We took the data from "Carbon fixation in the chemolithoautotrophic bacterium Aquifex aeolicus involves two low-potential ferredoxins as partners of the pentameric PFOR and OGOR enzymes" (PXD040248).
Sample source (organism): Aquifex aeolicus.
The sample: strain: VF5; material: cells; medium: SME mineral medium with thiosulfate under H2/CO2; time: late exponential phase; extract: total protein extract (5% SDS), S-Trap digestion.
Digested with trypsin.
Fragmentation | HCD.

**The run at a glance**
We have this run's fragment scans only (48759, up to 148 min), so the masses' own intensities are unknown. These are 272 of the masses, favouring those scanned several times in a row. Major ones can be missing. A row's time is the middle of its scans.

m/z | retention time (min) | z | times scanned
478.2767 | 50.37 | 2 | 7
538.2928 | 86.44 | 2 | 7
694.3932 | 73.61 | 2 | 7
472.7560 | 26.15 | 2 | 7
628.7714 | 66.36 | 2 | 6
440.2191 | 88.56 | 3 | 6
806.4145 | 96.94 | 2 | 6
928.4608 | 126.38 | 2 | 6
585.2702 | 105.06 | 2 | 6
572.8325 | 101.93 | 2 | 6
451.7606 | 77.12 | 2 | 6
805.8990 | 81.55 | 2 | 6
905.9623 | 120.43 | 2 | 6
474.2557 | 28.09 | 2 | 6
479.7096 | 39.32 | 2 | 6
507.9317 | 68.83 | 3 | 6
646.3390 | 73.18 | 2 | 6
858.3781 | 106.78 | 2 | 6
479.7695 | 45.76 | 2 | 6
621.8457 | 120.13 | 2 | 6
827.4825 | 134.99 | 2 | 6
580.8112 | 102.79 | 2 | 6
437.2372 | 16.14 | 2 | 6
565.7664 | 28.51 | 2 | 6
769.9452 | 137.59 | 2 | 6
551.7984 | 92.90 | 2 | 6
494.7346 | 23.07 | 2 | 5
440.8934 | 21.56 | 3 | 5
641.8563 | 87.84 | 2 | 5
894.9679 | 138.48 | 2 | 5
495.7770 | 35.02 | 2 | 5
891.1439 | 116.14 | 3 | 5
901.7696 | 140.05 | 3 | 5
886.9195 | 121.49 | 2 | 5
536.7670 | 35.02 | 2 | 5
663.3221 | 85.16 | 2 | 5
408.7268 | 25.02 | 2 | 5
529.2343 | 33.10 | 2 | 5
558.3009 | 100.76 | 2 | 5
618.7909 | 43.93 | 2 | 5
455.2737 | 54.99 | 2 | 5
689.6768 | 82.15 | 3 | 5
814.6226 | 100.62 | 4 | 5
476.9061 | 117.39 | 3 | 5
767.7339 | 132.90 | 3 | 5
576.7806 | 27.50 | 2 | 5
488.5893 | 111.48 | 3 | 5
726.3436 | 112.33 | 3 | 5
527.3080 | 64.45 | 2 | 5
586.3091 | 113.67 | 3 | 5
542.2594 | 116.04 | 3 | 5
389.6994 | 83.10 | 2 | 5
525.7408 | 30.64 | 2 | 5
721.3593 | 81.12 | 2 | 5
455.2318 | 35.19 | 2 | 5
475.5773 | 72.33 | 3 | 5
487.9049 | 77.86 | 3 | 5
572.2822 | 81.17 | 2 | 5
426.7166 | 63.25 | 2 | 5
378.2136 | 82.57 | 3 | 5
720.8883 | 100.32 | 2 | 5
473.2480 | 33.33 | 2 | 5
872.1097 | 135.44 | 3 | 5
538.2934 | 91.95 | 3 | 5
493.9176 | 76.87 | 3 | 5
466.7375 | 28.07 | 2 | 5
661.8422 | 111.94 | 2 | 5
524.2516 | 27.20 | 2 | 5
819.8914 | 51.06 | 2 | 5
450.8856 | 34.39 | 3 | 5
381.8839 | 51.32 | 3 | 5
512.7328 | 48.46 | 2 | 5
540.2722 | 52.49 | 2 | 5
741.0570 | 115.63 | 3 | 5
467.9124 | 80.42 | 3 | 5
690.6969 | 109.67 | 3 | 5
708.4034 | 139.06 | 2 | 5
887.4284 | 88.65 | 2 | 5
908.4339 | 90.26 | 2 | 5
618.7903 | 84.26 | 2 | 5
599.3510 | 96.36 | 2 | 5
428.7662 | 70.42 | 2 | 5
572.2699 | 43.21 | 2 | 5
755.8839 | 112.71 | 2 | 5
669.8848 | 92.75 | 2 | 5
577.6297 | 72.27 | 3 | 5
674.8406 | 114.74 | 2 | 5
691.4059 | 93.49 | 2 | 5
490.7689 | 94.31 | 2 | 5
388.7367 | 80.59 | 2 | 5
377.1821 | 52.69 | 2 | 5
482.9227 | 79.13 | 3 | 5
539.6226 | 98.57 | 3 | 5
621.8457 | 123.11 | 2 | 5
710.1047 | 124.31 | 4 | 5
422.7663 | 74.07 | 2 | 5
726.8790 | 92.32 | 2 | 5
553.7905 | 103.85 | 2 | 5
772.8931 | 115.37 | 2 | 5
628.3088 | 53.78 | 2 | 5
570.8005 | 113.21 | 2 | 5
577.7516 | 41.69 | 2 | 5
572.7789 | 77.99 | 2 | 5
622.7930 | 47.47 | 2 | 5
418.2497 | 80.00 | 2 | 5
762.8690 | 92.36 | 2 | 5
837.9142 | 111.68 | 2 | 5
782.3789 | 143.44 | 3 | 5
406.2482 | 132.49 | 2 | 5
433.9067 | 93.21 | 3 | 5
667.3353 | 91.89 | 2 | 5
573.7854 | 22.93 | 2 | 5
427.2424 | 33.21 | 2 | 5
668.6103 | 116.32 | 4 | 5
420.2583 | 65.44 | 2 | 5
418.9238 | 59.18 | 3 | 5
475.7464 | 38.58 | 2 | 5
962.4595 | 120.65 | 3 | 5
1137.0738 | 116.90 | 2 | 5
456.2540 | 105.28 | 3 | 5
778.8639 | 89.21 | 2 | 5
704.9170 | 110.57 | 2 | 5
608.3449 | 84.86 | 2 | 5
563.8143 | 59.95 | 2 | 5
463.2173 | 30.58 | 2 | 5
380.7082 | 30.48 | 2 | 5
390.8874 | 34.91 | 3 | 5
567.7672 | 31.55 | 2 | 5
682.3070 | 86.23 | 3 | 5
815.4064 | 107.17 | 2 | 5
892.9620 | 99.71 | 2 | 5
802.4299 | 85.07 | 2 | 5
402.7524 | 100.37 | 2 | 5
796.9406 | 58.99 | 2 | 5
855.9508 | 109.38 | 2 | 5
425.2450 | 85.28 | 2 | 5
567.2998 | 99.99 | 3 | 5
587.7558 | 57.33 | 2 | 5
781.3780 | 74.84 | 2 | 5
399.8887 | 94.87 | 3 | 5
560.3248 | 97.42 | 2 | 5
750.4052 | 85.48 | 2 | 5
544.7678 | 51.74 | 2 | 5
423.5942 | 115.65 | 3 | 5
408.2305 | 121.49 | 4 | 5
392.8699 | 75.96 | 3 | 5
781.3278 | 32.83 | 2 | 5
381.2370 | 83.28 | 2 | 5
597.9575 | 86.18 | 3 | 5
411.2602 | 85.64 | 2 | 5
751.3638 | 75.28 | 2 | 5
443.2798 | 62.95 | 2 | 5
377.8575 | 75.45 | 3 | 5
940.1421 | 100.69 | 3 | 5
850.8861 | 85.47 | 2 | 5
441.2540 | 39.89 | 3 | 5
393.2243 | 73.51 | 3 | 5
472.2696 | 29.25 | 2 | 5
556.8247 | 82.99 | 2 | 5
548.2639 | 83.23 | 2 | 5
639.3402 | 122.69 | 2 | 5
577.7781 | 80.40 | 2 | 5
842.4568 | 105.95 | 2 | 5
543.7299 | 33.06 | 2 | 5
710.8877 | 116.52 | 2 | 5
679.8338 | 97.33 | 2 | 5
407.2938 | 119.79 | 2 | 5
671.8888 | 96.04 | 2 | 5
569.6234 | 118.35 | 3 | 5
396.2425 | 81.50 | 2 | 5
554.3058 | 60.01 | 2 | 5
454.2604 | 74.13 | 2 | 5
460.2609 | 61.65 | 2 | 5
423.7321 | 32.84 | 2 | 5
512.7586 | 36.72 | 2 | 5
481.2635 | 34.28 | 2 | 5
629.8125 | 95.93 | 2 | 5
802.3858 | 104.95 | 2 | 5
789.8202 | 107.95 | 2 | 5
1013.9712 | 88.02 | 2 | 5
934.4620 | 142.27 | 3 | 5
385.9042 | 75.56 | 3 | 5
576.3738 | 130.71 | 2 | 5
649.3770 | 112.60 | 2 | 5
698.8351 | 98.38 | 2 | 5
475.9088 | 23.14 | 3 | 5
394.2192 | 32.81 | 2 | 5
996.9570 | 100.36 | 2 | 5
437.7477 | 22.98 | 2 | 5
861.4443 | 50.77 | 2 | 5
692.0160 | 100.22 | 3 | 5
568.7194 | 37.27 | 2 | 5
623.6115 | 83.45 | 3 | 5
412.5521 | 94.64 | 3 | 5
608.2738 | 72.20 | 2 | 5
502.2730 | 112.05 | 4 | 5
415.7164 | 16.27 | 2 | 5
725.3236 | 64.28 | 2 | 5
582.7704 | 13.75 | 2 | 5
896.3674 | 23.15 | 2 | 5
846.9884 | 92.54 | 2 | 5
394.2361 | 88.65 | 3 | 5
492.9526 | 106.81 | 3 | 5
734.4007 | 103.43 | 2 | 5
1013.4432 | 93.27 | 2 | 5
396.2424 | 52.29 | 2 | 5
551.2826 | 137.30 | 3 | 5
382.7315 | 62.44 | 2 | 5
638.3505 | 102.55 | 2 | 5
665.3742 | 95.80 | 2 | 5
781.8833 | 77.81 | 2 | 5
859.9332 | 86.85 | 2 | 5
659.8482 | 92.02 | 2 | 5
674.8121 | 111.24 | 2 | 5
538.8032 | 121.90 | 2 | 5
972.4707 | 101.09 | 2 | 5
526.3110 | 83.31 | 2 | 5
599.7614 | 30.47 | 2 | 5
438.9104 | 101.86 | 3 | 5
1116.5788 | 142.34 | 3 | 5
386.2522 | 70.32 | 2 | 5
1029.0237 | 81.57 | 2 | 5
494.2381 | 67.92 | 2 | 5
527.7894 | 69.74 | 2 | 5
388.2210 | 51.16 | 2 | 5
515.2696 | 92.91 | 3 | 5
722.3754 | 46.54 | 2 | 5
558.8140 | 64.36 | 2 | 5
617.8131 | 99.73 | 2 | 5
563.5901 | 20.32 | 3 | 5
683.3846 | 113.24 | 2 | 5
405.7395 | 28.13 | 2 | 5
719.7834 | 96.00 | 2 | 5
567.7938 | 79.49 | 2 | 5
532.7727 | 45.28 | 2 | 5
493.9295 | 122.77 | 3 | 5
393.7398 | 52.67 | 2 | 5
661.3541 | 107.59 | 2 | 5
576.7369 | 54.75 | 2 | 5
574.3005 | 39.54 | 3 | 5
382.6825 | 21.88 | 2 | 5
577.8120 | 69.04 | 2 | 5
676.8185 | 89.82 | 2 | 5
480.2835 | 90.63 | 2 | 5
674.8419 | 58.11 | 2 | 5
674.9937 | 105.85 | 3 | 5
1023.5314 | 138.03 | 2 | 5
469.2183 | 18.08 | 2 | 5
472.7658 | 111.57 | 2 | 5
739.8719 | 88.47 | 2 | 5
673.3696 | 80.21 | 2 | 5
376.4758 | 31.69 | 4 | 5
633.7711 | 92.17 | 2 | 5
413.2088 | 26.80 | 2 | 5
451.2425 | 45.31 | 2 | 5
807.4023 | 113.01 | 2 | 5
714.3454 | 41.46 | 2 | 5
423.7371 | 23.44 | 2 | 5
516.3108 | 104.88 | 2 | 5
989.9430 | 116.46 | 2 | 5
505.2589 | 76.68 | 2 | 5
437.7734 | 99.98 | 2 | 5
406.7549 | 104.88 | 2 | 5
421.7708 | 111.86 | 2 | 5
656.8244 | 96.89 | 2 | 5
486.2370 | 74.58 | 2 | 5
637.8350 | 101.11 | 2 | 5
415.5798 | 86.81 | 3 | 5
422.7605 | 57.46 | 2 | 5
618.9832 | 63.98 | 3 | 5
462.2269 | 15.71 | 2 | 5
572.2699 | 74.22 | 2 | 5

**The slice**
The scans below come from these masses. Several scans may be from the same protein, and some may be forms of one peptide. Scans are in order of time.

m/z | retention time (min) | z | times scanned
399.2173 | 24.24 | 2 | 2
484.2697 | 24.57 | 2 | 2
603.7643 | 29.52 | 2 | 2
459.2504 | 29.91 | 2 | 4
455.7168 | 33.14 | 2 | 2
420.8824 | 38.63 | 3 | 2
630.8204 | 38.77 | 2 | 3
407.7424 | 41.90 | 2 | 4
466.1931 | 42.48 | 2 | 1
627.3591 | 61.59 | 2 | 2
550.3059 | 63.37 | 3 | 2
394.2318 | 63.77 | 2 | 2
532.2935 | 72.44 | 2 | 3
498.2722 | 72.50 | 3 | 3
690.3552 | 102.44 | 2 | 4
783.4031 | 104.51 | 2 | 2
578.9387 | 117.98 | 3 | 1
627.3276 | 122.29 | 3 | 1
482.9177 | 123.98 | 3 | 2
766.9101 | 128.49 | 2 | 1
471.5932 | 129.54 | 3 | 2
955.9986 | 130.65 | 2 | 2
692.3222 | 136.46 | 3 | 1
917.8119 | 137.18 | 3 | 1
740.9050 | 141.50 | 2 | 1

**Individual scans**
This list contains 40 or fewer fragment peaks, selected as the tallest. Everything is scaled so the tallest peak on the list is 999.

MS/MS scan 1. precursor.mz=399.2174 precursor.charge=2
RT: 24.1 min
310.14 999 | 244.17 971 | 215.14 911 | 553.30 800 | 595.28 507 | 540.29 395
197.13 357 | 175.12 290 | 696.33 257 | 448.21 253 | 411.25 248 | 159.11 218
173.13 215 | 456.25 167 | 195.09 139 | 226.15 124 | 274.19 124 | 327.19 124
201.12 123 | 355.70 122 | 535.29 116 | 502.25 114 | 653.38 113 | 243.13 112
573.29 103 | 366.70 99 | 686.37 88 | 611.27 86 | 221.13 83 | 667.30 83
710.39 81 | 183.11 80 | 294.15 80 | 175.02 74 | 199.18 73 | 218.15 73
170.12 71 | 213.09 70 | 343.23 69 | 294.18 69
Fragment matches: {"y1 +R": 175.12, "y2 +V": 274.19, "y3 +H": 411.25, "y4 +E": 540.29, "y5 +L": 653.38, "y5++": 327.19, "y6 +G": 710.39, "y6++": 355.70}
Top candidate: SGLEHVR (99%)

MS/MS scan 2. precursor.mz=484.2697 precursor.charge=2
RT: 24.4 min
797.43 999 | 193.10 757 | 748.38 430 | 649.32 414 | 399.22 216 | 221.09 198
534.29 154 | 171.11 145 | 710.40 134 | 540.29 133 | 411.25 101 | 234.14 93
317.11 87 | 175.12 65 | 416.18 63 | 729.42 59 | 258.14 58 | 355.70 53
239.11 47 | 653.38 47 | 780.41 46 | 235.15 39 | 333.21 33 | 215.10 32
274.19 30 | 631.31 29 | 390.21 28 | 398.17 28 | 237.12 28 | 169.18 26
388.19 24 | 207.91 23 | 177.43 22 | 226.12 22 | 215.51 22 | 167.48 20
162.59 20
Compared with scan 1, the neutral mass is about 170.10 Da heavier. Shared peaks include that scan's y1, y2, y3, y4, y5, y6 and y6++.
Fragment matches: {"y1 +R": 175.12, "y2 +V": 274.19, "y3 +H": 411.25, "y4 +E": 540.29, "y5 +L": 653.38, "y6 +G": 710.40, "y6++": 355.70, "y7 +S": 797.43, "y7++": 399.22, "b2 +AV": 171.11, "b3 +S": 258.14, "y7-NH3": 780.41, "y7-H2O++": 390.21}
Top candidate: AVSGLEHVR (99%)
Likely also present: GYVDSNVSK [z=2] - b2 221.09, y2 234.14, y3 333.21, y5 534.29, y6 649.32, y7 748.38

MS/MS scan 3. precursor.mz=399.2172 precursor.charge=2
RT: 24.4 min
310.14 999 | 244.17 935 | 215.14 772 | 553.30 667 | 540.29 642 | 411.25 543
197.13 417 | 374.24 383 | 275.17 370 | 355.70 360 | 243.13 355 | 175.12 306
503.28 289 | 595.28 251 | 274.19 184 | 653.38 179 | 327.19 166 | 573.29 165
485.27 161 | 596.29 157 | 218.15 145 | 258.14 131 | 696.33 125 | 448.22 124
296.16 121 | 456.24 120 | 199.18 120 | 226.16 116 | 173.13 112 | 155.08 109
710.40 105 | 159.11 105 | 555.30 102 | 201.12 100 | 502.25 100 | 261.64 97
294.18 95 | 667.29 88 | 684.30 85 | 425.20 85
The same precursor as scan 1 and at about the same time. Shared peaks include that scan's y1, y2, y3, y4, y5, y5++, y6 and y6++.
Fragment matches: {"y1 +R": 175.12, "y2 +V": 274.19, "y3 +H": 411.25, "y4 +E": 540.29, "y5 +L": 653.38, "y5++": 327.19, "y6 +G": 710.40, "y6++": 355.70, "b3 +SGL": 258.14, "y4-H2O++": 261.64}
Top candidate: SGLEHVR (99%)

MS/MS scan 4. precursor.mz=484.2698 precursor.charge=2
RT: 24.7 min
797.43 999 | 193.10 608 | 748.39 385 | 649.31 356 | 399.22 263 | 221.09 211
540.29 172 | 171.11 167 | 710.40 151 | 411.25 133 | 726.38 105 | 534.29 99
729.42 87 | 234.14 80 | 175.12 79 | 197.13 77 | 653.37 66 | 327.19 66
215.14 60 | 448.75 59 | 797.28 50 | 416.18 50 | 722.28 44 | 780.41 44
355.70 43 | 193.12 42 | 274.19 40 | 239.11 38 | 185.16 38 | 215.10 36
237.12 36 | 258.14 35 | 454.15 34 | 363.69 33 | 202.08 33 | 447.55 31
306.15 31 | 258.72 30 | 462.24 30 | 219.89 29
Same precursor as scan 2 and at about the same time. The peaks in common include scan 2's y2, y3, y4, y5, y6, y6++, y7 and y7++.
Fragment matches: {"y1 +R": 175.12, "y2 +V": 274.19, "y3 +H": 411.25, "y4 +E": 540.29, "y5 +L": 653.37, "y5++": 327.19, "y6 +G": 710.40, "y6++": 355.70, "y7 +S": 797.43, "y7++": 399.22, "y8++ +V": 448.75, "b2 +AV": 171.11, "b3 +S": 258.14, "y7-NH3": 780.41}
Top candidate: AVSGLEHVR (99%)

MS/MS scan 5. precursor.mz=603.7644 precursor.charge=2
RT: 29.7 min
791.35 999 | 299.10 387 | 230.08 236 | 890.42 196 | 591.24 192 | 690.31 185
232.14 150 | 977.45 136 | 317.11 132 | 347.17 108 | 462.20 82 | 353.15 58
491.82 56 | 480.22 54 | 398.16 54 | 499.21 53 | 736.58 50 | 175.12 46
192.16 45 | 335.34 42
Fragment matches: {"y1 +R": 175.12, "y2 +G": 232.14, "y3 +D": 347.17, "y4 +D": 462.20, "y5 +E": 591.24, "y6 +V": 690.31, "y7 +T": 791.35, "y8 +V": 890.42, "y9 +S": 977.45, "b2 +DN": 230.08, "b3 +S": 317.11, "y9-H2O++": 480.22, "b3-H2O": 299.10, "b4-H2O": 398.16, "b5-H2O": 499.21}
Top candidate: DNSVTVEDDGR (99%)

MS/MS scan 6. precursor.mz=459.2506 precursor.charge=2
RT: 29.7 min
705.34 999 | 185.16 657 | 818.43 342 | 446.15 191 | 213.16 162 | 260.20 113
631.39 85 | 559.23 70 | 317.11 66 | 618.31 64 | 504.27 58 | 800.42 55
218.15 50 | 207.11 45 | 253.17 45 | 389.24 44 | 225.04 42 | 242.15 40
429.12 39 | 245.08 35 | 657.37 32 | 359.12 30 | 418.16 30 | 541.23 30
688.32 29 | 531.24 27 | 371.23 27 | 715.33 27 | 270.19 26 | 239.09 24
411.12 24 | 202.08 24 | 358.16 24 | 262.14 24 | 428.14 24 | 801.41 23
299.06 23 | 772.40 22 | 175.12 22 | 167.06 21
Fragment matches: {"y2 +IK": 260.20, "y3 +E": 389.24, "y4 +D": 504.27, "y5 +N": 618.31, "y6 +S": 705.34, "y7 +L": 818.43, "b2 +VL": 213.16, "y3-H2O": 371.23, "y7-H2O": 800.42, "a2": 185.16, "internal SN": 202.08, "internal DE": 245.08, "internal SND": 317.11, "internal DEI": 358.16, "internal NDE": 359.12, "internal SNDE": 446.15}
Top candidate: VLSNDEIK (99%)

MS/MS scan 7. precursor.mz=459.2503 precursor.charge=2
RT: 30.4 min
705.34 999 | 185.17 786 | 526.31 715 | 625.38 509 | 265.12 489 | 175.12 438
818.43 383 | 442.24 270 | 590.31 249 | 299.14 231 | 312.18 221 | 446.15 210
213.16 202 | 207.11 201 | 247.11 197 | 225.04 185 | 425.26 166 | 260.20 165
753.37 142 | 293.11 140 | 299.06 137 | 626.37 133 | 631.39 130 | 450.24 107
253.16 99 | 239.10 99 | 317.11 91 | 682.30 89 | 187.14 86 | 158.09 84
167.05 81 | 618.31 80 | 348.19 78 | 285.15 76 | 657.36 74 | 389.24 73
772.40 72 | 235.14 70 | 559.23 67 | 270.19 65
Same precursor as scan 6. Recurring here: scan 6's b2, y2, y3, y5, y6 and y7.
Fragment matches: {"y2 +IK": 260.20, "y3 +E": 389.24, "y5 +ND": 618.31, "y6 +S": 705.34, "y7 +L": 818.43, "b2 +VL": 213.16, "b7-H2O": 753.37, "a2": 185.17, "precursor-H2O++": 450.24, "internal SND": 317.11, "internal SNDE": 446.15}
Top candidate: VLSNDEIK (99%)

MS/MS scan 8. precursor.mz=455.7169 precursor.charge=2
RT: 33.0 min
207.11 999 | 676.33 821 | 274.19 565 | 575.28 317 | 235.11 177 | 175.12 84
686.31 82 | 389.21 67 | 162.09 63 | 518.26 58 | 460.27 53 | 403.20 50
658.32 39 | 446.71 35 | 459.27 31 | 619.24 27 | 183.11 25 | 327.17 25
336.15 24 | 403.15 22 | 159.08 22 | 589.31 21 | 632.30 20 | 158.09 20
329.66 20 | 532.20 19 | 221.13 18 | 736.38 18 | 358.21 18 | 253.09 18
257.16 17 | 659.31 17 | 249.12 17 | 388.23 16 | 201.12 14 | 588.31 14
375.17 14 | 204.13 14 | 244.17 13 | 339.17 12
Fragment matches: {"y1 +R": 175.12, "y2 +V": 274.19, "y3 +D": 389.21, "y4 +E": 518.26, "y5 +G": 575.28, "y6 +T": 676.33, "b2 +SF": 235.11, "b3 +T": 336.15, "y1-NH3": 158.09, "y2-NH3": 257.16, "y6-H2O": 658.32, "y6-H2O++": 329.66, "y7-H2O++": 403.20, "b4-H2O": 375.17, "b6-H2O": 619.24, "a2": 207.11, "precursor-H2O++": 446.71, "internal TG": 159.08, "internal FT-CO": 221.13, "internal FT": 249.12, "internal TGED": 403.15}
Top candidate: SFTGEDVR (99%)

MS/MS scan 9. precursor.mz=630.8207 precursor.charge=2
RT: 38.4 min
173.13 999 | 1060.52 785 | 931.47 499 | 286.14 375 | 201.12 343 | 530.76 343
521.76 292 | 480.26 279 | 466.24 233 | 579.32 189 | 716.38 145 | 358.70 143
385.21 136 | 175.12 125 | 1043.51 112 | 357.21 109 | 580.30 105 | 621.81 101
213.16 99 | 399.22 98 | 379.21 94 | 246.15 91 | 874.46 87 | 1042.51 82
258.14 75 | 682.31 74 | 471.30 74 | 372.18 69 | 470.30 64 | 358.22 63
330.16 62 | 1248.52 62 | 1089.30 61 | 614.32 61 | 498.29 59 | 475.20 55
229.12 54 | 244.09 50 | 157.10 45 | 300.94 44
Fragment matches: {"y1 +R": 175.12, "y3 +GF": 379.21, "y4 +T": 480.26, "y5 +V": 579.32, "y6 +H": 716.38, "y6++": 358.70, "y8 +GT": 874.46, "y9 +G": 931.47, "y9++": 466.24, "y10 +E": 1060.52, "y10++": 530.76, "y11++ +V": 580.30, "b2 +TV": 201.12, "b3 +E": 330.16, "b7": 682.31, "y10-H2O": 1042.51, "y10-NH3": 1043.51, "y10-H2O++": 521.76, "a2": 173.13, "precursor-H2O++": 621.81, "internal VE": 229.12, "internal EGG": 244.09, "internal VTG": 258.14, "internal VEG": 286.14}
Top candidate: TVEGGTHVTGFR (99%)

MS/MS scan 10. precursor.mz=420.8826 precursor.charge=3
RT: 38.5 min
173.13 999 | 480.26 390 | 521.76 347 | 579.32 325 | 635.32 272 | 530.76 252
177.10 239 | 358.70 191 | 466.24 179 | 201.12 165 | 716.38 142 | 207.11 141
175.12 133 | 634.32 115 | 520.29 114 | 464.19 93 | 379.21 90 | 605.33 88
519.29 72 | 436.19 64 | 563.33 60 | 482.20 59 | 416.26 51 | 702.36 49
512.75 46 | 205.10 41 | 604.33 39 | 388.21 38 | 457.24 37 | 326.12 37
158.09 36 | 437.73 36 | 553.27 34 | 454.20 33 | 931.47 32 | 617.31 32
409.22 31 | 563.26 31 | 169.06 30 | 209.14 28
The same neutral mass as scan 9, at another charge and at about the same time. Shared peaks include scan 9's y3, y4, y5, y6, y6++, y9, y9++ and y10++.
Fragment matches: {"y1 +R": 175.12, "y3 +GF": 379.21, "y4 +T": 480.26, "y5 +V": 579.32, "y6 +H": 716.38, "y6++": 358.70, "y7++ +T": 409.22, "y8++ +G": 437.73, "y9 +G": 931.47, "y9++": 466.24, "y10++ +E": 530.76, "b2 +TV": 201.12, "y1-NH3": 158.09, "y9-H2O++": 457.24, "y10-H2O++": 521.76, "a2": 173.13, "internal GF-CO": 177.10, "internal GF": 205.10}
Top candidate: TVEGGTHVTGFR (99%)

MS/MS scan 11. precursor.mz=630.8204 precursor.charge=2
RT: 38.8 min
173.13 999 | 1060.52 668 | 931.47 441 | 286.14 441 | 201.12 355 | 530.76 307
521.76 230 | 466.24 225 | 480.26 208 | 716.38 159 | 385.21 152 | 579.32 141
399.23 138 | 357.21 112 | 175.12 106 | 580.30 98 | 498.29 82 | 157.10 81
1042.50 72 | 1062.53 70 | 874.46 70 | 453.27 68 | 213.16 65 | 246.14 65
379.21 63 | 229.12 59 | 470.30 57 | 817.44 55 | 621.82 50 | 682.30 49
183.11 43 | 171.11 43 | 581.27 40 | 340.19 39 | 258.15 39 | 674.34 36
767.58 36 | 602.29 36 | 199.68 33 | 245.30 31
The same neutral mass as scan 10, at another charge and at about the same time. Recurring here: that scan's y1, y3, y4, y5, y6, y9, y9++ and y10++.
Fragment matches: {"y1 +R": 175.12, "y3 +GF": 379.21, "y4 +T": 480.26, "y5 +V": 579.32, "y6 +H": 716.38, "y7 +T": 817.44, "y8 +G": 874.46, "y9 +G": 931.47, "y9++": 466.24, "y10 +E": 1060.52, "y10++": 530.76, "y11++ +V": 580.30, "b2 +TV": 201.12, "y10-H2O": 1042.50, "y10-H2O++": 521.76, "b2-H2O": 183.11, "a2": 173.13, "precursor-H2O++": 621.82, "internal VE": 229.12, "internal VTG": 258.15, "internal VEG": 286.14}
Top candidate: TVEGGTHVTGFR (99%)

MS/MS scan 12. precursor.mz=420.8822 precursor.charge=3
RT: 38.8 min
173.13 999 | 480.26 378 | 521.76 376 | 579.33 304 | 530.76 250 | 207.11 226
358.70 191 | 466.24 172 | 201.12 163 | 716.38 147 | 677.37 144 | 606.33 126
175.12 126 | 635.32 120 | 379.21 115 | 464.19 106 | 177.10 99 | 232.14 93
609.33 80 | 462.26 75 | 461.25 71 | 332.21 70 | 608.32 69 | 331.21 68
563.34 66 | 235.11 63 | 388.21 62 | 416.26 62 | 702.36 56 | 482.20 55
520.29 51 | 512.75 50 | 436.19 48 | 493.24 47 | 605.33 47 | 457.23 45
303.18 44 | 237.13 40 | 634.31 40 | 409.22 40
The same precursor as scan 10 and at about the same time. The peaks in common include that scan's y3, y4, y5, y6, y6++, y7++, y9++ and y10++.
Fragment matches: {"y1 +R": 175.12, "y3 +GF": 379.21, "y4 +T": 480.26, "y5 +V": 579.33, "y6 +H": 716.38, "y6++": 358.70, "y7++ +T": 409.22, "y9++ +GG": 466.24, "y10++ +E": 530.76, "b2 +TV": 201.12, "y9-H2O++": 457.23, "y10-H2O++": 521.76, "a2": 173.13, "internal HV": 237.13}
Top candidate: TVEGGTHVTGFR (99%)

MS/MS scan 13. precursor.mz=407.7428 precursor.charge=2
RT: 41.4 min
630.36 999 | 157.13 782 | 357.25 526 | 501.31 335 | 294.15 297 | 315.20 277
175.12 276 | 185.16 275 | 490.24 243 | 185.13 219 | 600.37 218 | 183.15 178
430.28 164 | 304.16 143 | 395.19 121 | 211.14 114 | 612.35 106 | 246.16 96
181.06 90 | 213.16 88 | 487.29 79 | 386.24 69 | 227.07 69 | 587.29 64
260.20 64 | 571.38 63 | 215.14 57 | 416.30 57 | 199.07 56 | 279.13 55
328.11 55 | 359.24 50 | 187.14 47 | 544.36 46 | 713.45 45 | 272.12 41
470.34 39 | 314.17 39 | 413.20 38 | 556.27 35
Fragment matches: {"y1 +R": 175.12, "y2 +A": 246.16, "y3 +L": 359.24, "y4 +A": 430.28, "y5 +A": 501.31, "y6 +E": 630.36, "b2 +AI": 185.13, "b3 +E": 314.17, "y6-H2O": 612.35, "a2": 157.13, "internal EAA": 272.12}
Top candidate: AIEAALAR (99%)

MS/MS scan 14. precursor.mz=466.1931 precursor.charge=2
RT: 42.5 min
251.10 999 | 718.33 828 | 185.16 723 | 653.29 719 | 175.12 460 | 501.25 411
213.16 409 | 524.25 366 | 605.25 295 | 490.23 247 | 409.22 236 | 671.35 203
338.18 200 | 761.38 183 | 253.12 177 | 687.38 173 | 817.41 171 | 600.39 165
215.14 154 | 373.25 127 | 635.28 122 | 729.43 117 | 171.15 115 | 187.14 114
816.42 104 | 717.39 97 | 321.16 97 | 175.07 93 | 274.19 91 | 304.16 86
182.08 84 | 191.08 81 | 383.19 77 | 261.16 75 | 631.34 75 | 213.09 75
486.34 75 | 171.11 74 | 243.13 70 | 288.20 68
Fragment matches: {"y1 +R": 175.12, "y2 +Y": 338.18, "y3 +A": 409.22, "y4 +D": 524.25, "y5 +E": 653.29, "y2-NH3": 321.16, "y5-H2O": 635.28, "a2": 251.10}
Top candidate: DYEDAYR (99%)

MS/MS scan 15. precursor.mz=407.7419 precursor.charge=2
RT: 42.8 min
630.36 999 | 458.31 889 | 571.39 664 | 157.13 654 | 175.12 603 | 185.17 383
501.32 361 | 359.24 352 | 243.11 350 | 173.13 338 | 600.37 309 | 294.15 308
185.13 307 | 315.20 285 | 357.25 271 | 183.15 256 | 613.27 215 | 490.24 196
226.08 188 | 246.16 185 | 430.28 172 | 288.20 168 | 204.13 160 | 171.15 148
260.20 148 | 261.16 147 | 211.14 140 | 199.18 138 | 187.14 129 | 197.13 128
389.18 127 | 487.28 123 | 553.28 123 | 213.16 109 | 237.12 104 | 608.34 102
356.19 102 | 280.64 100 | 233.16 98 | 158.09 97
Same precursor as scan 13. Recurring here: scan 13's b2, y1, y2, y3, y4, y5 and y6.
Fragment matches: {"y1 +R": 175.12, "y2 +A": 246.16, "y3 +L": 359.24, "y4 +A": 430.28, "y5 +A": 501.32, "y6 +E": 630.36, "b2 +AI": 185.13, "y1-NH3": 158.09, "a2": 157.13}
Top candidate: AIEAALAR (99%)

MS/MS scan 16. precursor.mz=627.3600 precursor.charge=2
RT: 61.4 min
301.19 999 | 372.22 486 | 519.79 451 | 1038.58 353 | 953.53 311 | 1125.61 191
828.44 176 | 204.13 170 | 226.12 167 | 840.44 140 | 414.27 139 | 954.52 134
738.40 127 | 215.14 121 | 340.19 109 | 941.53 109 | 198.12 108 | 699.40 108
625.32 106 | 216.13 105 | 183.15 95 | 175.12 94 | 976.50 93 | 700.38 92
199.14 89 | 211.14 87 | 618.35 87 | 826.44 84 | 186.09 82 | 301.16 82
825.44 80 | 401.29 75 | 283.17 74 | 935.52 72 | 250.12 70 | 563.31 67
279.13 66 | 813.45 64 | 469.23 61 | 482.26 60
Fragment matches: {"y2 +GK": 204.13, "y3 +P": 301.19, "y4 +L": 414.27, "y7 +EGV": 699.40, "y8 +E": 828.44, "y9 +L": 941.53, "y10 +P": 1038.58, "y10++": 519.79, "y11 +S": 1125.61, "y11++": 563.31, "b2 +KS": 216.13, "b8": 840.44, "b9 +L": 953.53, "y3-H2O": 283.17, "b2-H2O": 198.12, "b9-H2O": 935.52, "precursor-H2O++": 618.35, "internal PL-CO": 183.15, "internal PL": 211.14, "internal PLE": 340.19, "internal PLEE": 469.23, "internal PLEEGV": 625.32}
Top candidate: KSPLEEGVLPGK (99%)

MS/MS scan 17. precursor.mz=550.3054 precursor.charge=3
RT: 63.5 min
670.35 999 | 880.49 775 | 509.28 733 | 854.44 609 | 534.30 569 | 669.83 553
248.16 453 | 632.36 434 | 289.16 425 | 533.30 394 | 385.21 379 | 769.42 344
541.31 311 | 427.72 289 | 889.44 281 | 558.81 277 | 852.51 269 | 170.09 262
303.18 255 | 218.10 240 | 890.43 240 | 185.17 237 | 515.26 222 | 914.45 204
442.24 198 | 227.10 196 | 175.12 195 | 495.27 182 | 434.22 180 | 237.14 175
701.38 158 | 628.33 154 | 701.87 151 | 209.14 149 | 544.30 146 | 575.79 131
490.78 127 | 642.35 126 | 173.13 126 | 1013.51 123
Fragment matches: {"y2 +TK": 248.16, "y4 +GE": 434.22, "y5 +V": 533.30, "y6 +V": 632.36, "y7 +H": 769.42, "y7++": 385.21, "b4": 442.24, "b5 +V": 541.31, "b6 +E": 670.35, "b8 +PL": 880.49, "b9++ +H": 509.28, "b10++ +V": 558.81, "b13++ +VGE": 701.38, "precursor-H2O+++": 544.30, "internal HV-CO": 209.14, "internal EP": 227.10, "internal HV": 237.14}
Top candidate: RGEVVEPLHVVGETK (99%)

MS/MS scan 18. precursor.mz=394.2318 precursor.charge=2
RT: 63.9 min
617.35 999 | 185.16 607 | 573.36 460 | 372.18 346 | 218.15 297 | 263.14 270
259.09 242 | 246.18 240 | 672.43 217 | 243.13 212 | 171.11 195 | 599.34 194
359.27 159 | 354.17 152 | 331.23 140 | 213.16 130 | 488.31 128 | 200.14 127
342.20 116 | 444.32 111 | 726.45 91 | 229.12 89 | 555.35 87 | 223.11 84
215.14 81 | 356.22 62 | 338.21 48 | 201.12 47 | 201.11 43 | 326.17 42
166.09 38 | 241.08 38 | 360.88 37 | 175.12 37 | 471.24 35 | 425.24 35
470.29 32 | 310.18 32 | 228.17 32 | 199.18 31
Fragment matches: {"y2 +VK": 246.18, "y3 +L": 359.27, "y4 +E": 488.31, "y5 +E": 617.35, "b2 +GI": 171.11, "y2-H2O": 228.17, "y4-H2O": 470.29, "y5-H2O": 599.34, "internal IEE-H2O": 354.17, "internal IEE": 372.18, "internal EELV": 471.24}
Top candidate: GIEELVK (95%)
Likely also present: LVELIAK [z=2] - b2 213.16, y2 218.15, y3 331.23, b3 342.20, y4 444.32, y5 573.36, y6 672.43

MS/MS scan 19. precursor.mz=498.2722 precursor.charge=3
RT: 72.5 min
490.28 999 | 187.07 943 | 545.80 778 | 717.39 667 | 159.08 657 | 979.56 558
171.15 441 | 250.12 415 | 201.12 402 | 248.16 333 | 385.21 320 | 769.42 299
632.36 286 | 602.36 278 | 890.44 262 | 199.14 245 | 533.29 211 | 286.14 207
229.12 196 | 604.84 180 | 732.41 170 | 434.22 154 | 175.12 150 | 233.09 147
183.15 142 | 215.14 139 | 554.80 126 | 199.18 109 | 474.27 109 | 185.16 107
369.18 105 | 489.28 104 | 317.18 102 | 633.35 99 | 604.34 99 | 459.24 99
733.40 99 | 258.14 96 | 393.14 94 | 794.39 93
Against scan 17, this peptide measures about 156.10 Da lighter. Recurring here: scan 17's y2, y4, y5, y6 and y7. Shifted by that mass: scan 17's b4 to 286.14 (b3 here).
Fragment matches: {"y2 +TK": 248.16, "y4 +GE": 434.22, "y5 +V": 533.29, "y6 +V": 632.36, "y7 +H": 769.42, "y9 +PL": 979.56, "y9++": 490.28, "y10++ +E": 554.80, "y11++ +V": 604.34, "b2 +GE": 187.07, "b3 +V": 286.14, "y10-H2O++": 545.80, "a2": 159.08, "a3": 258.14, "internal VV-CO": 171.15, "internal VV": 199.14, "internal EV-CO": 201.12, "internal EV": 229.12}
Top candidate: GEVVEPLHVVGETK (99%)

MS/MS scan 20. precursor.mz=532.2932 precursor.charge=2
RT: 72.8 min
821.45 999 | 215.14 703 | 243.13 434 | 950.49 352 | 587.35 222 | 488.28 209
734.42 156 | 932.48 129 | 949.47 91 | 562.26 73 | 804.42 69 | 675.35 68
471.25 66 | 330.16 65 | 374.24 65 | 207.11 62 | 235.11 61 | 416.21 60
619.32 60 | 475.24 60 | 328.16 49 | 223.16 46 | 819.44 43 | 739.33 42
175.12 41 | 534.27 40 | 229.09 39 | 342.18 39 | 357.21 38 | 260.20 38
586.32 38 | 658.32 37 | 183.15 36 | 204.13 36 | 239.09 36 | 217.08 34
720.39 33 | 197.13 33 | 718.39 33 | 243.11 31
Fragment matches: {"y2 +IK": 260.20, "y3 +N": 374.24, "y4 +N": 488.28, "y5 +V": 587.35, "y6 +F": 734.42, "y7 +S": 821.45, "y8 +E": 950.49, "b2 +IE": 243.13, "b3 +S": 330.16, "y3-NH3": 357.21, "y4-NH3": 471.25, "y7-NH3": 804.42, "y8-H2O": 932.48, "a2": 215.14, "internal SF-CO": 207.11, "internal ES": 217.08, "internal NN": 229.09, "internal SF": 235.11, "internal VNN": 328.16, "internal NNI": 342.18}
Top candidate: IESFVNNIK (99%)

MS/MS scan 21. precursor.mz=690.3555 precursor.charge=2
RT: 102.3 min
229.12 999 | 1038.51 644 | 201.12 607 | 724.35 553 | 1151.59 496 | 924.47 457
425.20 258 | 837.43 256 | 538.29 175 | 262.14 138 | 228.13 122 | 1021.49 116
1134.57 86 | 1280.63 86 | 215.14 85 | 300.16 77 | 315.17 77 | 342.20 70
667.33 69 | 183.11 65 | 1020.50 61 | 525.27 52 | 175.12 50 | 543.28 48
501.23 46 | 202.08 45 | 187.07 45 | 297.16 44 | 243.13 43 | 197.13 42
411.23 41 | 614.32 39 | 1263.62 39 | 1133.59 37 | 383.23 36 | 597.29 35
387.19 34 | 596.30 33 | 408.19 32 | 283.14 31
Fragment matches: {"y2 +DK": 262.14, "y3 +Y": 425.20, "y4 +I": 538.29, "y5 +E": 667.33, "y6 +G": 724.35, "y7 +L": 837.43, "y8 +S": 924.47, "y9 +N": 1038.51, "y10 +I": 1151.59, "y11 +E": 1280.63, "b2 +VE": 229.12, "b3 +I": 342.20, "b5 +NS": 543.28, "y9-H2O": 1020.50, "y9-NH3": 1021.49, "y10-H2O": 1133.59, "y10-NH3": 1134.57, "b5-H2O": 525.27, "a2": 201.12, "internal GE": 187.07, "internal NS": 202.08, "internal EI-CO": 215.14, "internal IN": 228.13, "internal EI": 243.13, "internal INS-H2O": 297.16, "internal LGE": 300.16, "internal INS": 315.17, "internal SLGE": 387.19}
Top candidate: VEINSLGEIYDK (99%)

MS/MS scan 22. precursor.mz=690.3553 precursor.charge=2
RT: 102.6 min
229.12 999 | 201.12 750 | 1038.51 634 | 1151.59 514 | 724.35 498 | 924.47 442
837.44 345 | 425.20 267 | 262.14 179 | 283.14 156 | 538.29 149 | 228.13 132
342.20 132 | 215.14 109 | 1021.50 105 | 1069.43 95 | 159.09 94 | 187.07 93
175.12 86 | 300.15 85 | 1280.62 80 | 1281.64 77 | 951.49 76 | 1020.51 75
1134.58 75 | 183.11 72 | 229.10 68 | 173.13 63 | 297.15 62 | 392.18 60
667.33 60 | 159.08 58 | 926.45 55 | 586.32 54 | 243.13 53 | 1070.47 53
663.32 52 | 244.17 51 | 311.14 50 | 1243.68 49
The same precursor as scan 21 and at about the same time. The peaks in common include that scan's y3, y4, y5, y6, y7, y8, y9 and y10.
Fragment matches: {"y2 +DK": 262.14, "y3 +Y": 425.20, "y4 +I": 538.29, "y5 +E": 667.33, "y6 +G": 724.35, "y7 +L": 837.44, "y8 +S": 924.47, "y9 +N": 1038.51, "y10 +I": 1151.59, "b2 +VE": 229.12, "b3 +I": 342.20, "a2": 201.12, "internal GE-CO": 159.08, "internal GE": 187.07, "internal EI-CO": 215.14, "internal IN": 228.13, "internal EI": 243.13, "internal LGE": 300.15, "internal IYD": 392.18}
Top candidate: VEINSLGEIYDK (99%)

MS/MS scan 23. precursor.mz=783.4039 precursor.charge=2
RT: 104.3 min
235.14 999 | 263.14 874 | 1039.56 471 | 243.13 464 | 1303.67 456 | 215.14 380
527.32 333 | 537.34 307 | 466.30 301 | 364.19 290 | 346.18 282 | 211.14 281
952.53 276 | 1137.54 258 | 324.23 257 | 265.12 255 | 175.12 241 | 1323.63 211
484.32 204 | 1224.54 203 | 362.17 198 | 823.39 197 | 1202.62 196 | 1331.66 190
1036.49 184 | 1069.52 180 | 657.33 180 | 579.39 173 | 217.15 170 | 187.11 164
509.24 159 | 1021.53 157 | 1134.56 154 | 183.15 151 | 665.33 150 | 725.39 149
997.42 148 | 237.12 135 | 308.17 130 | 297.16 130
Fragment matches: {"y2 +VV": 217.15, "y8": 725.39, "y11 +GGL": 952.53, "y12 +S": 1039.56, "y13 +Y": 1202.62, "y14 +T": 1303.67, "b2 +VY": 263.14, "b3 +T": 364.19, "b11": 1134.56, "y12-H2O": 1021.53, "b3-H2O": 346.18, "b4-H2O": 509.24, "b8-H2O": 823.39, "a2": 235.14, "internal SV": 187.11, "internal YT-CO": 237.12, "internal YT": 265.12, "internal GLH": 308.17}
Top candidate: VYTYSGGLHGVGASVV (90%)

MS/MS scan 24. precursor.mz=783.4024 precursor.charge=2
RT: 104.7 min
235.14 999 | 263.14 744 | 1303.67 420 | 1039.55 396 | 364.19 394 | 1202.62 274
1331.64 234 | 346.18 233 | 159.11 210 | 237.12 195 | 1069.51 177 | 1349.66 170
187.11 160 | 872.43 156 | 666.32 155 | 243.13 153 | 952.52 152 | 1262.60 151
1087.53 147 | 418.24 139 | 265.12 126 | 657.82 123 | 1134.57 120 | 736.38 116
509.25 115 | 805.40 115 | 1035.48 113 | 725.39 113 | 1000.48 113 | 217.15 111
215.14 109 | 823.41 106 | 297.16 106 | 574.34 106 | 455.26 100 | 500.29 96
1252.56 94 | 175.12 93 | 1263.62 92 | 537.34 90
Same precursor as scan 23 and at about the same time. The peaks in common include scan 23's b3, b11, y2, y8, y11, y12, y13 and y14.
Fragment matches: {"y2 +VV": 217.15, "y8": 725.39, "y11 +GGL": 952.52, "y12 +S": 1039.55, "y13 +Y": 1202.62, "y14 +T": 1303.67, "b2 +VY": 263.14, "b3 +T": 364.19, "b10": 1035.48, "b11 +V": 1134.57, "b13 +GA": 1262.60, "b14 +S": 1349.66, "b3-H2O": 346.18, "b4-H2O": 509.25, "b8-H2O": 823.41, "b14-H2O": 1331.64, "b14-H2O++": 666.32, "a2": 235.14, "internal SV-CO": 159.11, "internal SV": 187.11, "internal YT-CO": 237.12, "internal YT": 265.12}
Top candidate: VYTYSGGLHGVGASVV (99%)

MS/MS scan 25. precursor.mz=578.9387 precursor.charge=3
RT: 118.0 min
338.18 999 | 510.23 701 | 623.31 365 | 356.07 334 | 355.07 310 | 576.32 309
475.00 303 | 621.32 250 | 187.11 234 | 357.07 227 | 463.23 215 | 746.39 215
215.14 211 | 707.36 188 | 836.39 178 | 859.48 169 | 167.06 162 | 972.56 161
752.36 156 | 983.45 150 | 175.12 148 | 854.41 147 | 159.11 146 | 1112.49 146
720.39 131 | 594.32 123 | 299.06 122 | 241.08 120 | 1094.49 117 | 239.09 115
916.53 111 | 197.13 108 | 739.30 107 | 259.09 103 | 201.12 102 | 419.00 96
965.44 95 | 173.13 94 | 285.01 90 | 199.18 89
Fragment matches: {"y1 +R": 175.12, "y2 +Y": 338.18, "y4 +GD": 510.23, "y5 +L": 623.31, "y6 +E": 752.36, "b5": 594.32, "b7 +ME": 854.41, "b8 +E": 983.45, "b9 +E": 1112.49, "b4-H2O": 463.23, "b5-H2O": 576.32, "b6-H2O": 707.36, "b7-H2O": 836.39, "b8-H2O": 965.44, "b9-H2O": 1094.49, "a2": 215.14, "internal EE-H2O": 241.08, "internal EE": 259.09}
Top candidate: EITHLMEEELGDYR (99%)

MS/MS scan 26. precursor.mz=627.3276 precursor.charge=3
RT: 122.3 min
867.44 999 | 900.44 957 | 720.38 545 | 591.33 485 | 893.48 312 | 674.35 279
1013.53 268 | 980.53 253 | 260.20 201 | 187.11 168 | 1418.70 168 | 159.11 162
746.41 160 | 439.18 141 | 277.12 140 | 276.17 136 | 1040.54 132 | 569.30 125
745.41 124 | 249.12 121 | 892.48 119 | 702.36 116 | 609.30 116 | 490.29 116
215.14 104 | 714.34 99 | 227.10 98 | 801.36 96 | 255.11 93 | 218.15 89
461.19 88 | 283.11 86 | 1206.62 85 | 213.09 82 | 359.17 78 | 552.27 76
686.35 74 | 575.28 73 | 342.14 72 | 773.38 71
Fragment matches: {"y2 +IK": 260.20, "y4 +TE": 490.29, "y5 +T": 591.33, "y6 +E": 720.38, "y7 +F": 867.44, "y8 +I": 980.53, "y10 +PE": 1206.62, "y12 +PD": 1418.70, "b2 +VS": 187.11, "b6": 674.35, "b8 +PE": 900.44, "b9 +I": 1013.53, "y6-H2O": 702.36, "a2": 159.11, "internal PD": 213.09, "internal PE": 227.10, "internal FE-CO": 249.12, "internal FK": 276.17, "internal FE": 277.12, "internal PDPE": 439.18, "internal PDPEI": 552.27}
Top candidate: VSFKPDPEIFETTEIK (99%)

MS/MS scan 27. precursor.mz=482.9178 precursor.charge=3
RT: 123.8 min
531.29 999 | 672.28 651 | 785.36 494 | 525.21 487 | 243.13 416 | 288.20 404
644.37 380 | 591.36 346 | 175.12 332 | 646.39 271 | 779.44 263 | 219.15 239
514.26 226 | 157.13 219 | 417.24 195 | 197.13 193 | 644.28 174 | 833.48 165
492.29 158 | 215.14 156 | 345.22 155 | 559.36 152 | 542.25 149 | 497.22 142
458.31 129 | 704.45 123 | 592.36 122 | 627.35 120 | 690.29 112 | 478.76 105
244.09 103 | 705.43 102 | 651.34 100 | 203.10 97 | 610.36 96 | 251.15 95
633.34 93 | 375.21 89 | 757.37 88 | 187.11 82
Fragment matches: {"y1 +R": 175.12, "y2 +I": 288.20, "y3 +E": 417.24, "y4 +N": 531.29, "y5 +L": 644.37, "b5": 690.29, "y4-NH3": 514.26, "y5-NH3": 627.35, "b4-H2O": 525.21, "b5-H2O": 672.28, "b6-H2O": 785.36, "internal EI-CO": 215.14, "internal EI": 243.13, "internal NE": 244.09}
Top candidate: EFEHFLLNEIR (99%)

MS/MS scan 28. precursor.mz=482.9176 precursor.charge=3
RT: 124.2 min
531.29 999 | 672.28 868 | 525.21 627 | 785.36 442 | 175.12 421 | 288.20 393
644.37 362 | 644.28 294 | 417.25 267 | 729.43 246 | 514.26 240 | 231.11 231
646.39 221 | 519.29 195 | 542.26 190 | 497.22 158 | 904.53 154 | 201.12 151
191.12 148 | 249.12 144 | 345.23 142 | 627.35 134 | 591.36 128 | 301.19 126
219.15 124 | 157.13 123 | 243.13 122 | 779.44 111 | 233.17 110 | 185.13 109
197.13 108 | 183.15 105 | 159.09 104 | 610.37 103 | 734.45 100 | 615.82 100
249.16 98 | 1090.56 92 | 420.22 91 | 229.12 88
Same precursor as scan 27 and at about the same time. Shared peaks include that scan's y1, y2, y3, y4 and y5.
Fragment matches: {"y1 +R": 175.12, "y2 +I": 288.20, "y3 +E": 417.25, "y4 +N": 531.29, "y5 +L": 644.37, "y7 +FL": 904.53, "y4-NH3": 514.26, "y5-NH3": 627.35, "b4-H2O": 525.21, "b5-H2O": 672.28, "b6-H2O": 785.36, "a2": 249.12, "internal EI": 243.13}
Top candidate: EFEHFLLNEIR (99%)

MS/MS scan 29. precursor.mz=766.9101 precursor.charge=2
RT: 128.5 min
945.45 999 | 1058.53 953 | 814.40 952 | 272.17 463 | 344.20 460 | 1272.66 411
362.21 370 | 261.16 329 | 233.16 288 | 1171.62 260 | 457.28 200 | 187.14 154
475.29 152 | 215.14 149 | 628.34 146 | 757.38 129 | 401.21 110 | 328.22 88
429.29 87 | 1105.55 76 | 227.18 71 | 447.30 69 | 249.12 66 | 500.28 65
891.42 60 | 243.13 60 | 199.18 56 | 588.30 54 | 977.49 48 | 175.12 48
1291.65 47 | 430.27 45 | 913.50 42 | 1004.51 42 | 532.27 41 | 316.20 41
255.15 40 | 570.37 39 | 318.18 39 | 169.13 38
Fragment matches: {"y1 +R": 175.12, "y2 +P": 272.17, "y3 +E": 401.21, "y4 +V": 500.28, "y5 +Q": 628.34, "y6 +E": 757.38, "y7 +G": 814.40, "y8 +M": 945.45, "y9 +L": 1058.53, "y10 +I": 1171.62, "y11 +T": 1272.66, "b2 +IF": 261.16, "b3 +T": 362.21, "b4 +I": 475.29, "y2-NH3": 255.15, "b3-H2O": 344.20, "b4-H2O": 457.28, "b5-H2O": 570.37, "a2": 233.16, "a4": 447.30, "internal TI-CO": 187.14, "internal IL-CO": 199.18, "internal TI": 215.14, "internal IL": 227.18, "internal FT": 249.12, "internal TIL": 328.22}
Top candidate: IFTILMGEQVEPR (99%)
Likely also present: LESVTLDMLGQAEK [z=2] - b2 243.13, y8 891.42, y9 1004.51, y10 1105.55, y12 1291.65

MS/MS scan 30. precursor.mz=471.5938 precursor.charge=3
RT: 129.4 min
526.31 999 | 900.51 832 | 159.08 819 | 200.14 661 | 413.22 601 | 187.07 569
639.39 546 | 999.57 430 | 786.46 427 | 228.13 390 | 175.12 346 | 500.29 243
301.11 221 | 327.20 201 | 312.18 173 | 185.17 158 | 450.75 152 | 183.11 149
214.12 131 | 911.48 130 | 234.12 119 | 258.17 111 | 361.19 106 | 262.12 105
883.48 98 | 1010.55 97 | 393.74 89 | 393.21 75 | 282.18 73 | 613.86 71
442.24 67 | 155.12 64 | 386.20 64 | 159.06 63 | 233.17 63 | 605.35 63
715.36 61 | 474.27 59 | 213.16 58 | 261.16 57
Fragment matches: {"y1 +R": 175.12, "y2 +H": 312.18, "y3 +T": 413.22, "y4 +L": 526.31, "y5 +L": 639.39, "y6 +F": 786.46, "y6++": 393.74, "y7 +N": 900.51, "y7++": 450.75, "y8 +V": 999.57, "y8++": 500.29, "y10++ +NL": 613.86, "b2 +GE": 187.07, "b3 +N": 301.11, "y7-NH3": 883.48, "y7-NH3++": 442.24, "y10-NH3++": 605.35, "a2": 159.08, "internal LV-CO": 185.17, "internal NL-CO": 200.14, "internal LV": 213.16, "internal VN": 214.12, "internal NL": 228.13, "internal FL-CO": 233.17, "internal NF-CO": 234.12, "internal FL": 261.16, "internal NF": 262.12, "internal NLV": 327.20, "internal VNF": 361.19, "internal LVNF": 474.27}
Top candidate: GENLVNFLLTHR (99%)

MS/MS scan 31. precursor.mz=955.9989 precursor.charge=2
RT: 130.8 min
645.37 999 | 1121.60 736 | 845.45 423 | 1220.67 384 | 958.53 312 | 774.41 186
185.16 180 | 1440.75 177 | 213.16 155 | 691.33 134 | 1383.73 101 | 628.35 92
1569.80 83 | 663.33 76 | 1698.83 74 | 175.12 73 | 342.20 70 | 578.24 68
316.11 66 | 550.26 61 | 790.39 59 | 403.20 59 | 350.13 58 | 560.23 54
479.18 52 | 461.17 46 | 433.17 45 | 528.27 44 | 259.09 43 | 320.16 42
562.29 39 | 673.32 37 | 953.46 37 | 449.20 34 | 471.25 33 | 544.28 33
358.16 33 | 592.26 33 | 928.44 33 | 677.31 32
Fragment matches: {"y1 +R": 175.12, "y5": 645.37, "y6 +E": 774.41, "y7 +A": 845.45, "y8 +I": 958.53, "y9 +Y": 1121.60, "y10 +V": 1220.67, "y11 +Y": 1383.73, "y12 +G": 1440.75, "y13 +E": 1569.80, "y14 +E": 1698.83, "b2 +LV": 213.16, "b3 +E": 342.20, "b4 +E": 471.25, "b5 +G": 528.27, "b6 +Y": 691.33, "b7 +V": 790.39, "b8 +Y": 953.46, "y5-NH3": 628.35, "b6-H2O": 673.32, "a2": 185.16, "a6": 663.33, "internal EE": 259.09, "internal EEG": 316.11, "internal GYV": 320.16, "internal EGY": 350.13, "internal VEE": 358.16, "internal EGYV": 449.20, "internal EEGY": 479.18}
Top candidate: LVEEGYVYIAEPPLYR (99%)

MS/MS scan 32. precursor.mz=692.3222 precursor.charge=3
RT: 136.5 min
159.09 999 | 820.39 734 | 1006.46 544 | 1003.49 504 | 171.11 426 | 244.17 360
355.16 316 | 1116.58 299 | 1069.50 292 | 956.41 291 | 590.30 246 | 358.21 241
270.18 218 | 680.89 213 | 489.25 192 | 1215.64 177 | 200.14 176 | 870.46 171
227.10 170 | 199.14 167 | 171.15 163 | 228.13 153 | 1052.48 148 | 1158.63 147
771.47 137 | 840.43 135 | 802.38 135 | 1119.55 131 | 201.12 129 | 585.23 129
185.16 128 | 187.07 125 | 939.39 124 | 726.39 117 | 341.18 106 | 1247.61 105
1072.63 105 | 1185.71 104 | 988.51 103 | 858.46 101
Fragment matches: {"y2 +PK": 244.17, "y3 +N": 358.21, "y4 +M": 489.25, "y5 +T": 590.30, "y7 +ET": 820.39, "y8 +W": 1006.46, "y9 +L": 1119.55, "y10 +Q": 1247.61, "b2 +GL": 171.11, "b3 +G": 228.13, "b9": 956.41, "b10 +L": 1069.50, "y3-NH3": 341.18, "y7-H2O": 802.38, "b6-NH3": 585.23, "b9-NH3": 939.39, "b10-NH3": 1052.48, "a3": 200.14, "internal GE": 187.07, "internal PE": 227.10, "internal PEQ": 355.16, "immonium W": 159.09}
Top candidate: GLGEMNPEQLWETTMNPK (99%)

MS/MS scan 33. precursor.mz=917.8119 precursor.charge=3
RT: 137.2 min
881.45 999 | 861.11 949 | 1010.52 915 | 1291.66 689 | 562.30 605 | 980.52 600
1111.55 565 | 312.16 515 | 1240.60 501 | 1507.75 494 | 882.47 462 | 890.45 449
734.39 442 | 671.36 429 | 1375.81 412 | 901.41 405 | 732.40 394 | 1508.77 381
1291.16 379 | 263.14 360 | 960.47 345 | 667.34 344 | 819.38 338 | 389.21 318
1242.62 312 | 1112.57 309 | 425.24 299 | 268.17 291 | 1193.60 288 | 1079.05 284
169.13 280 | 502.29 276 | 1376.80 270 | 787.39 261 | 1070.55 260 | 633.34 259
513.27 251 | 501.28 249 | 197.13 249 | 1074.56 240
Fragment matches: {"y5": 389.21, "y6 +L": 502.29, "y7 +M": 633.34, "y8 +T": 734.39, "y9 +F": 881.45, "y10 +V": 980.52, "y11 +M": 1111.55, "y12 +E": 1240.60, "y15 +PAV": 1507.75, "y20++": 1010.52, "y21++ +H": 1079.05, "y24++ +VDI": 1242.62, "y25++ +P": 1291.16, "y25+++": 861.11, "b3 +GIP": 268.17, "b7": 732.40, "b13++": 671.36, "y21-NH3++": 1070.55, "internal PV-CO": 169.13, "internal PV": 197.13, "internal PVD": 312.16, "internal IPVD": 425.24, "internal PETGK": 513.27, "internal PVDIH": 562.30, "y25++ M+1": 1291.66}
Top candidate: GIPVDIHPETGKPAVEMVFTMLGAGGK (99%)

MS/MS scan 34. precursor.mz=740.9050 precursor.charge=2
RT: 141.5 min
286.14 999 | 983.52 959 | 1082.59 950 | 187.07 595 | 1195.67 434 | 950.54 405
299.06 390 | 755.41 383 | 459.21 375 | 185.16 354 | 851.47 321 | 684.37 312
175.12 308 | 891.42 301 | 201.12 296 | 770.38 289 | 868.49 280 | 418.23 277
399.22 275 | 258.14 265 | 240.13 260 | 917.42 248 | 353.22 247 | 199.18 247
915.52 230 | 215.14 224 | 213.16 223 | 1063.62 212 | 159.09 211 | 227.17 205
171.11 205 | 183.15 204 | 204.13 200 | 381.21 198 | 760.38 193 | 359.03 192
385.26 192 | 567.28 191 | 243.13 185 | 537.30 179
Fragment matches: {"y4": 537.30, "y5 +F": 684.37, "y6 +A": 755.41, "y7 +I": 868.49, "y8 +D": 983.52, "y9 +V": 1082.59, "y10 +I": 1195.67, "b2 +EG": 187.07, "b3 +V": 286.14, "b4 +I": 399.22, "y7-NH3": 851.47, "b4-H2O": 381.21, "a3": 258.14, "internal VI-CO": 185.16, "internal VI": 213.16}
Top candidate: EGVIVDIAFQYVK (99%)

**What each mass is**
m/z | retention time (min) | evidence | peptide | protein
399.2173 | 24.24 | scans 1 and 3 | SGLEHVR | gyrB
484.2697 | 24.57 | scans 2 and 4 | AVSGLEHVR | gyrB
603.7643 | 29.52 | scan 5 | DNSVTVEDDGR | gyrB
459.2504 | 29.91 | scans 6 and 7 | VLSNDEIK | gyrB
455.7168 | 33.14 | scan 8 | SFTGEDVR | gyrB
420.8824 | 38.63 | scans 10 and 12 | TVEGGTHVTGFR | gyrB
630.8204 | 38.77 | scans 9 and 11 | TVEGGTHVTGFR | gyrB
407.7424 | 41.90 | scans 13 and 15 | AIEAALAR | gyrB
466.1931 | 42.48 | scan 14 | DYEDAYR | gyrB
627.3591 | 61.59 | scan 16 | KSPLEEGVLPGK | gyrB
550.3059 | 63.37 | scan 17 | RGEVVEPLHVVGETK | gyrB
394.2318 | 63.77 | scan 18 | GIEELVK | gyrB
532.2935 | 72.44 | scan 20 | IESFVNNIK | gyrB
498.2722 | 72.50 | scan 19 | GEVVEPLHVVGETK | gyrB
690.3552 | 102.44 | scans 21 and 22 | VEINSLGEIYDK | gyrB
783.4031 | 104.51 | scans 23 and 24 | VYTYSGGLHGVGASVV | gyrB
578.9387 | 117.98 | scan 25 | EITHLMEEELGDYR | gyrB
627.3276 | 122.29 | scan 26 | VSFKPDPEIFETTEIK | gyrB
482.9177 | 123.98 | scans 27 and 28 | EFEHFLLNEIR | gyrB
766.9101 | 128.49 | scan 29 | IFTILMGEQVEPR | gyrB
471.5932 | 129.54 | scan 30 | GENLVNFLLTHR | gyrB
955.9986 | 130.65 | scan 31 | LVEEGYVYIAEPPLYR | gyrB
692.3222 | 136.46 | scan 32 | GLGEMNPEQLWETTMNPK | gyrB
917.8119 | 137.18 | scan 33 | GIPVDIHPETGKPAVEMVFTMLGAGGK | gyrB
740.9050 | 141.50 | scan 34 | EGVIVDIAFQYVK | gyrB

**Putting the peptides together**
- Scans 1, 2, 3, 4, 5, 6, 7, 8, 9, 10, 11, 12, 13, 14, 15, 16, 17, 18, 19, 20, 21, 22, 23, 24, 25, 26, 27, 28, 29, 30, 31, 32, 33 and 34: 24 peptides of Type 2 topoisomerase subunit B (gyrB, O67137). These scans cover residues 19-27, 72-109, 114-129, 153-167, 173-188, 226-232, 253-265, 271-291, 314-321, 380-387, 400-411, 466-473, 525-540, 555-565, 592-598, 605-616, 630-643, 702-713, 729-746 and 764-776 of its 792 residues.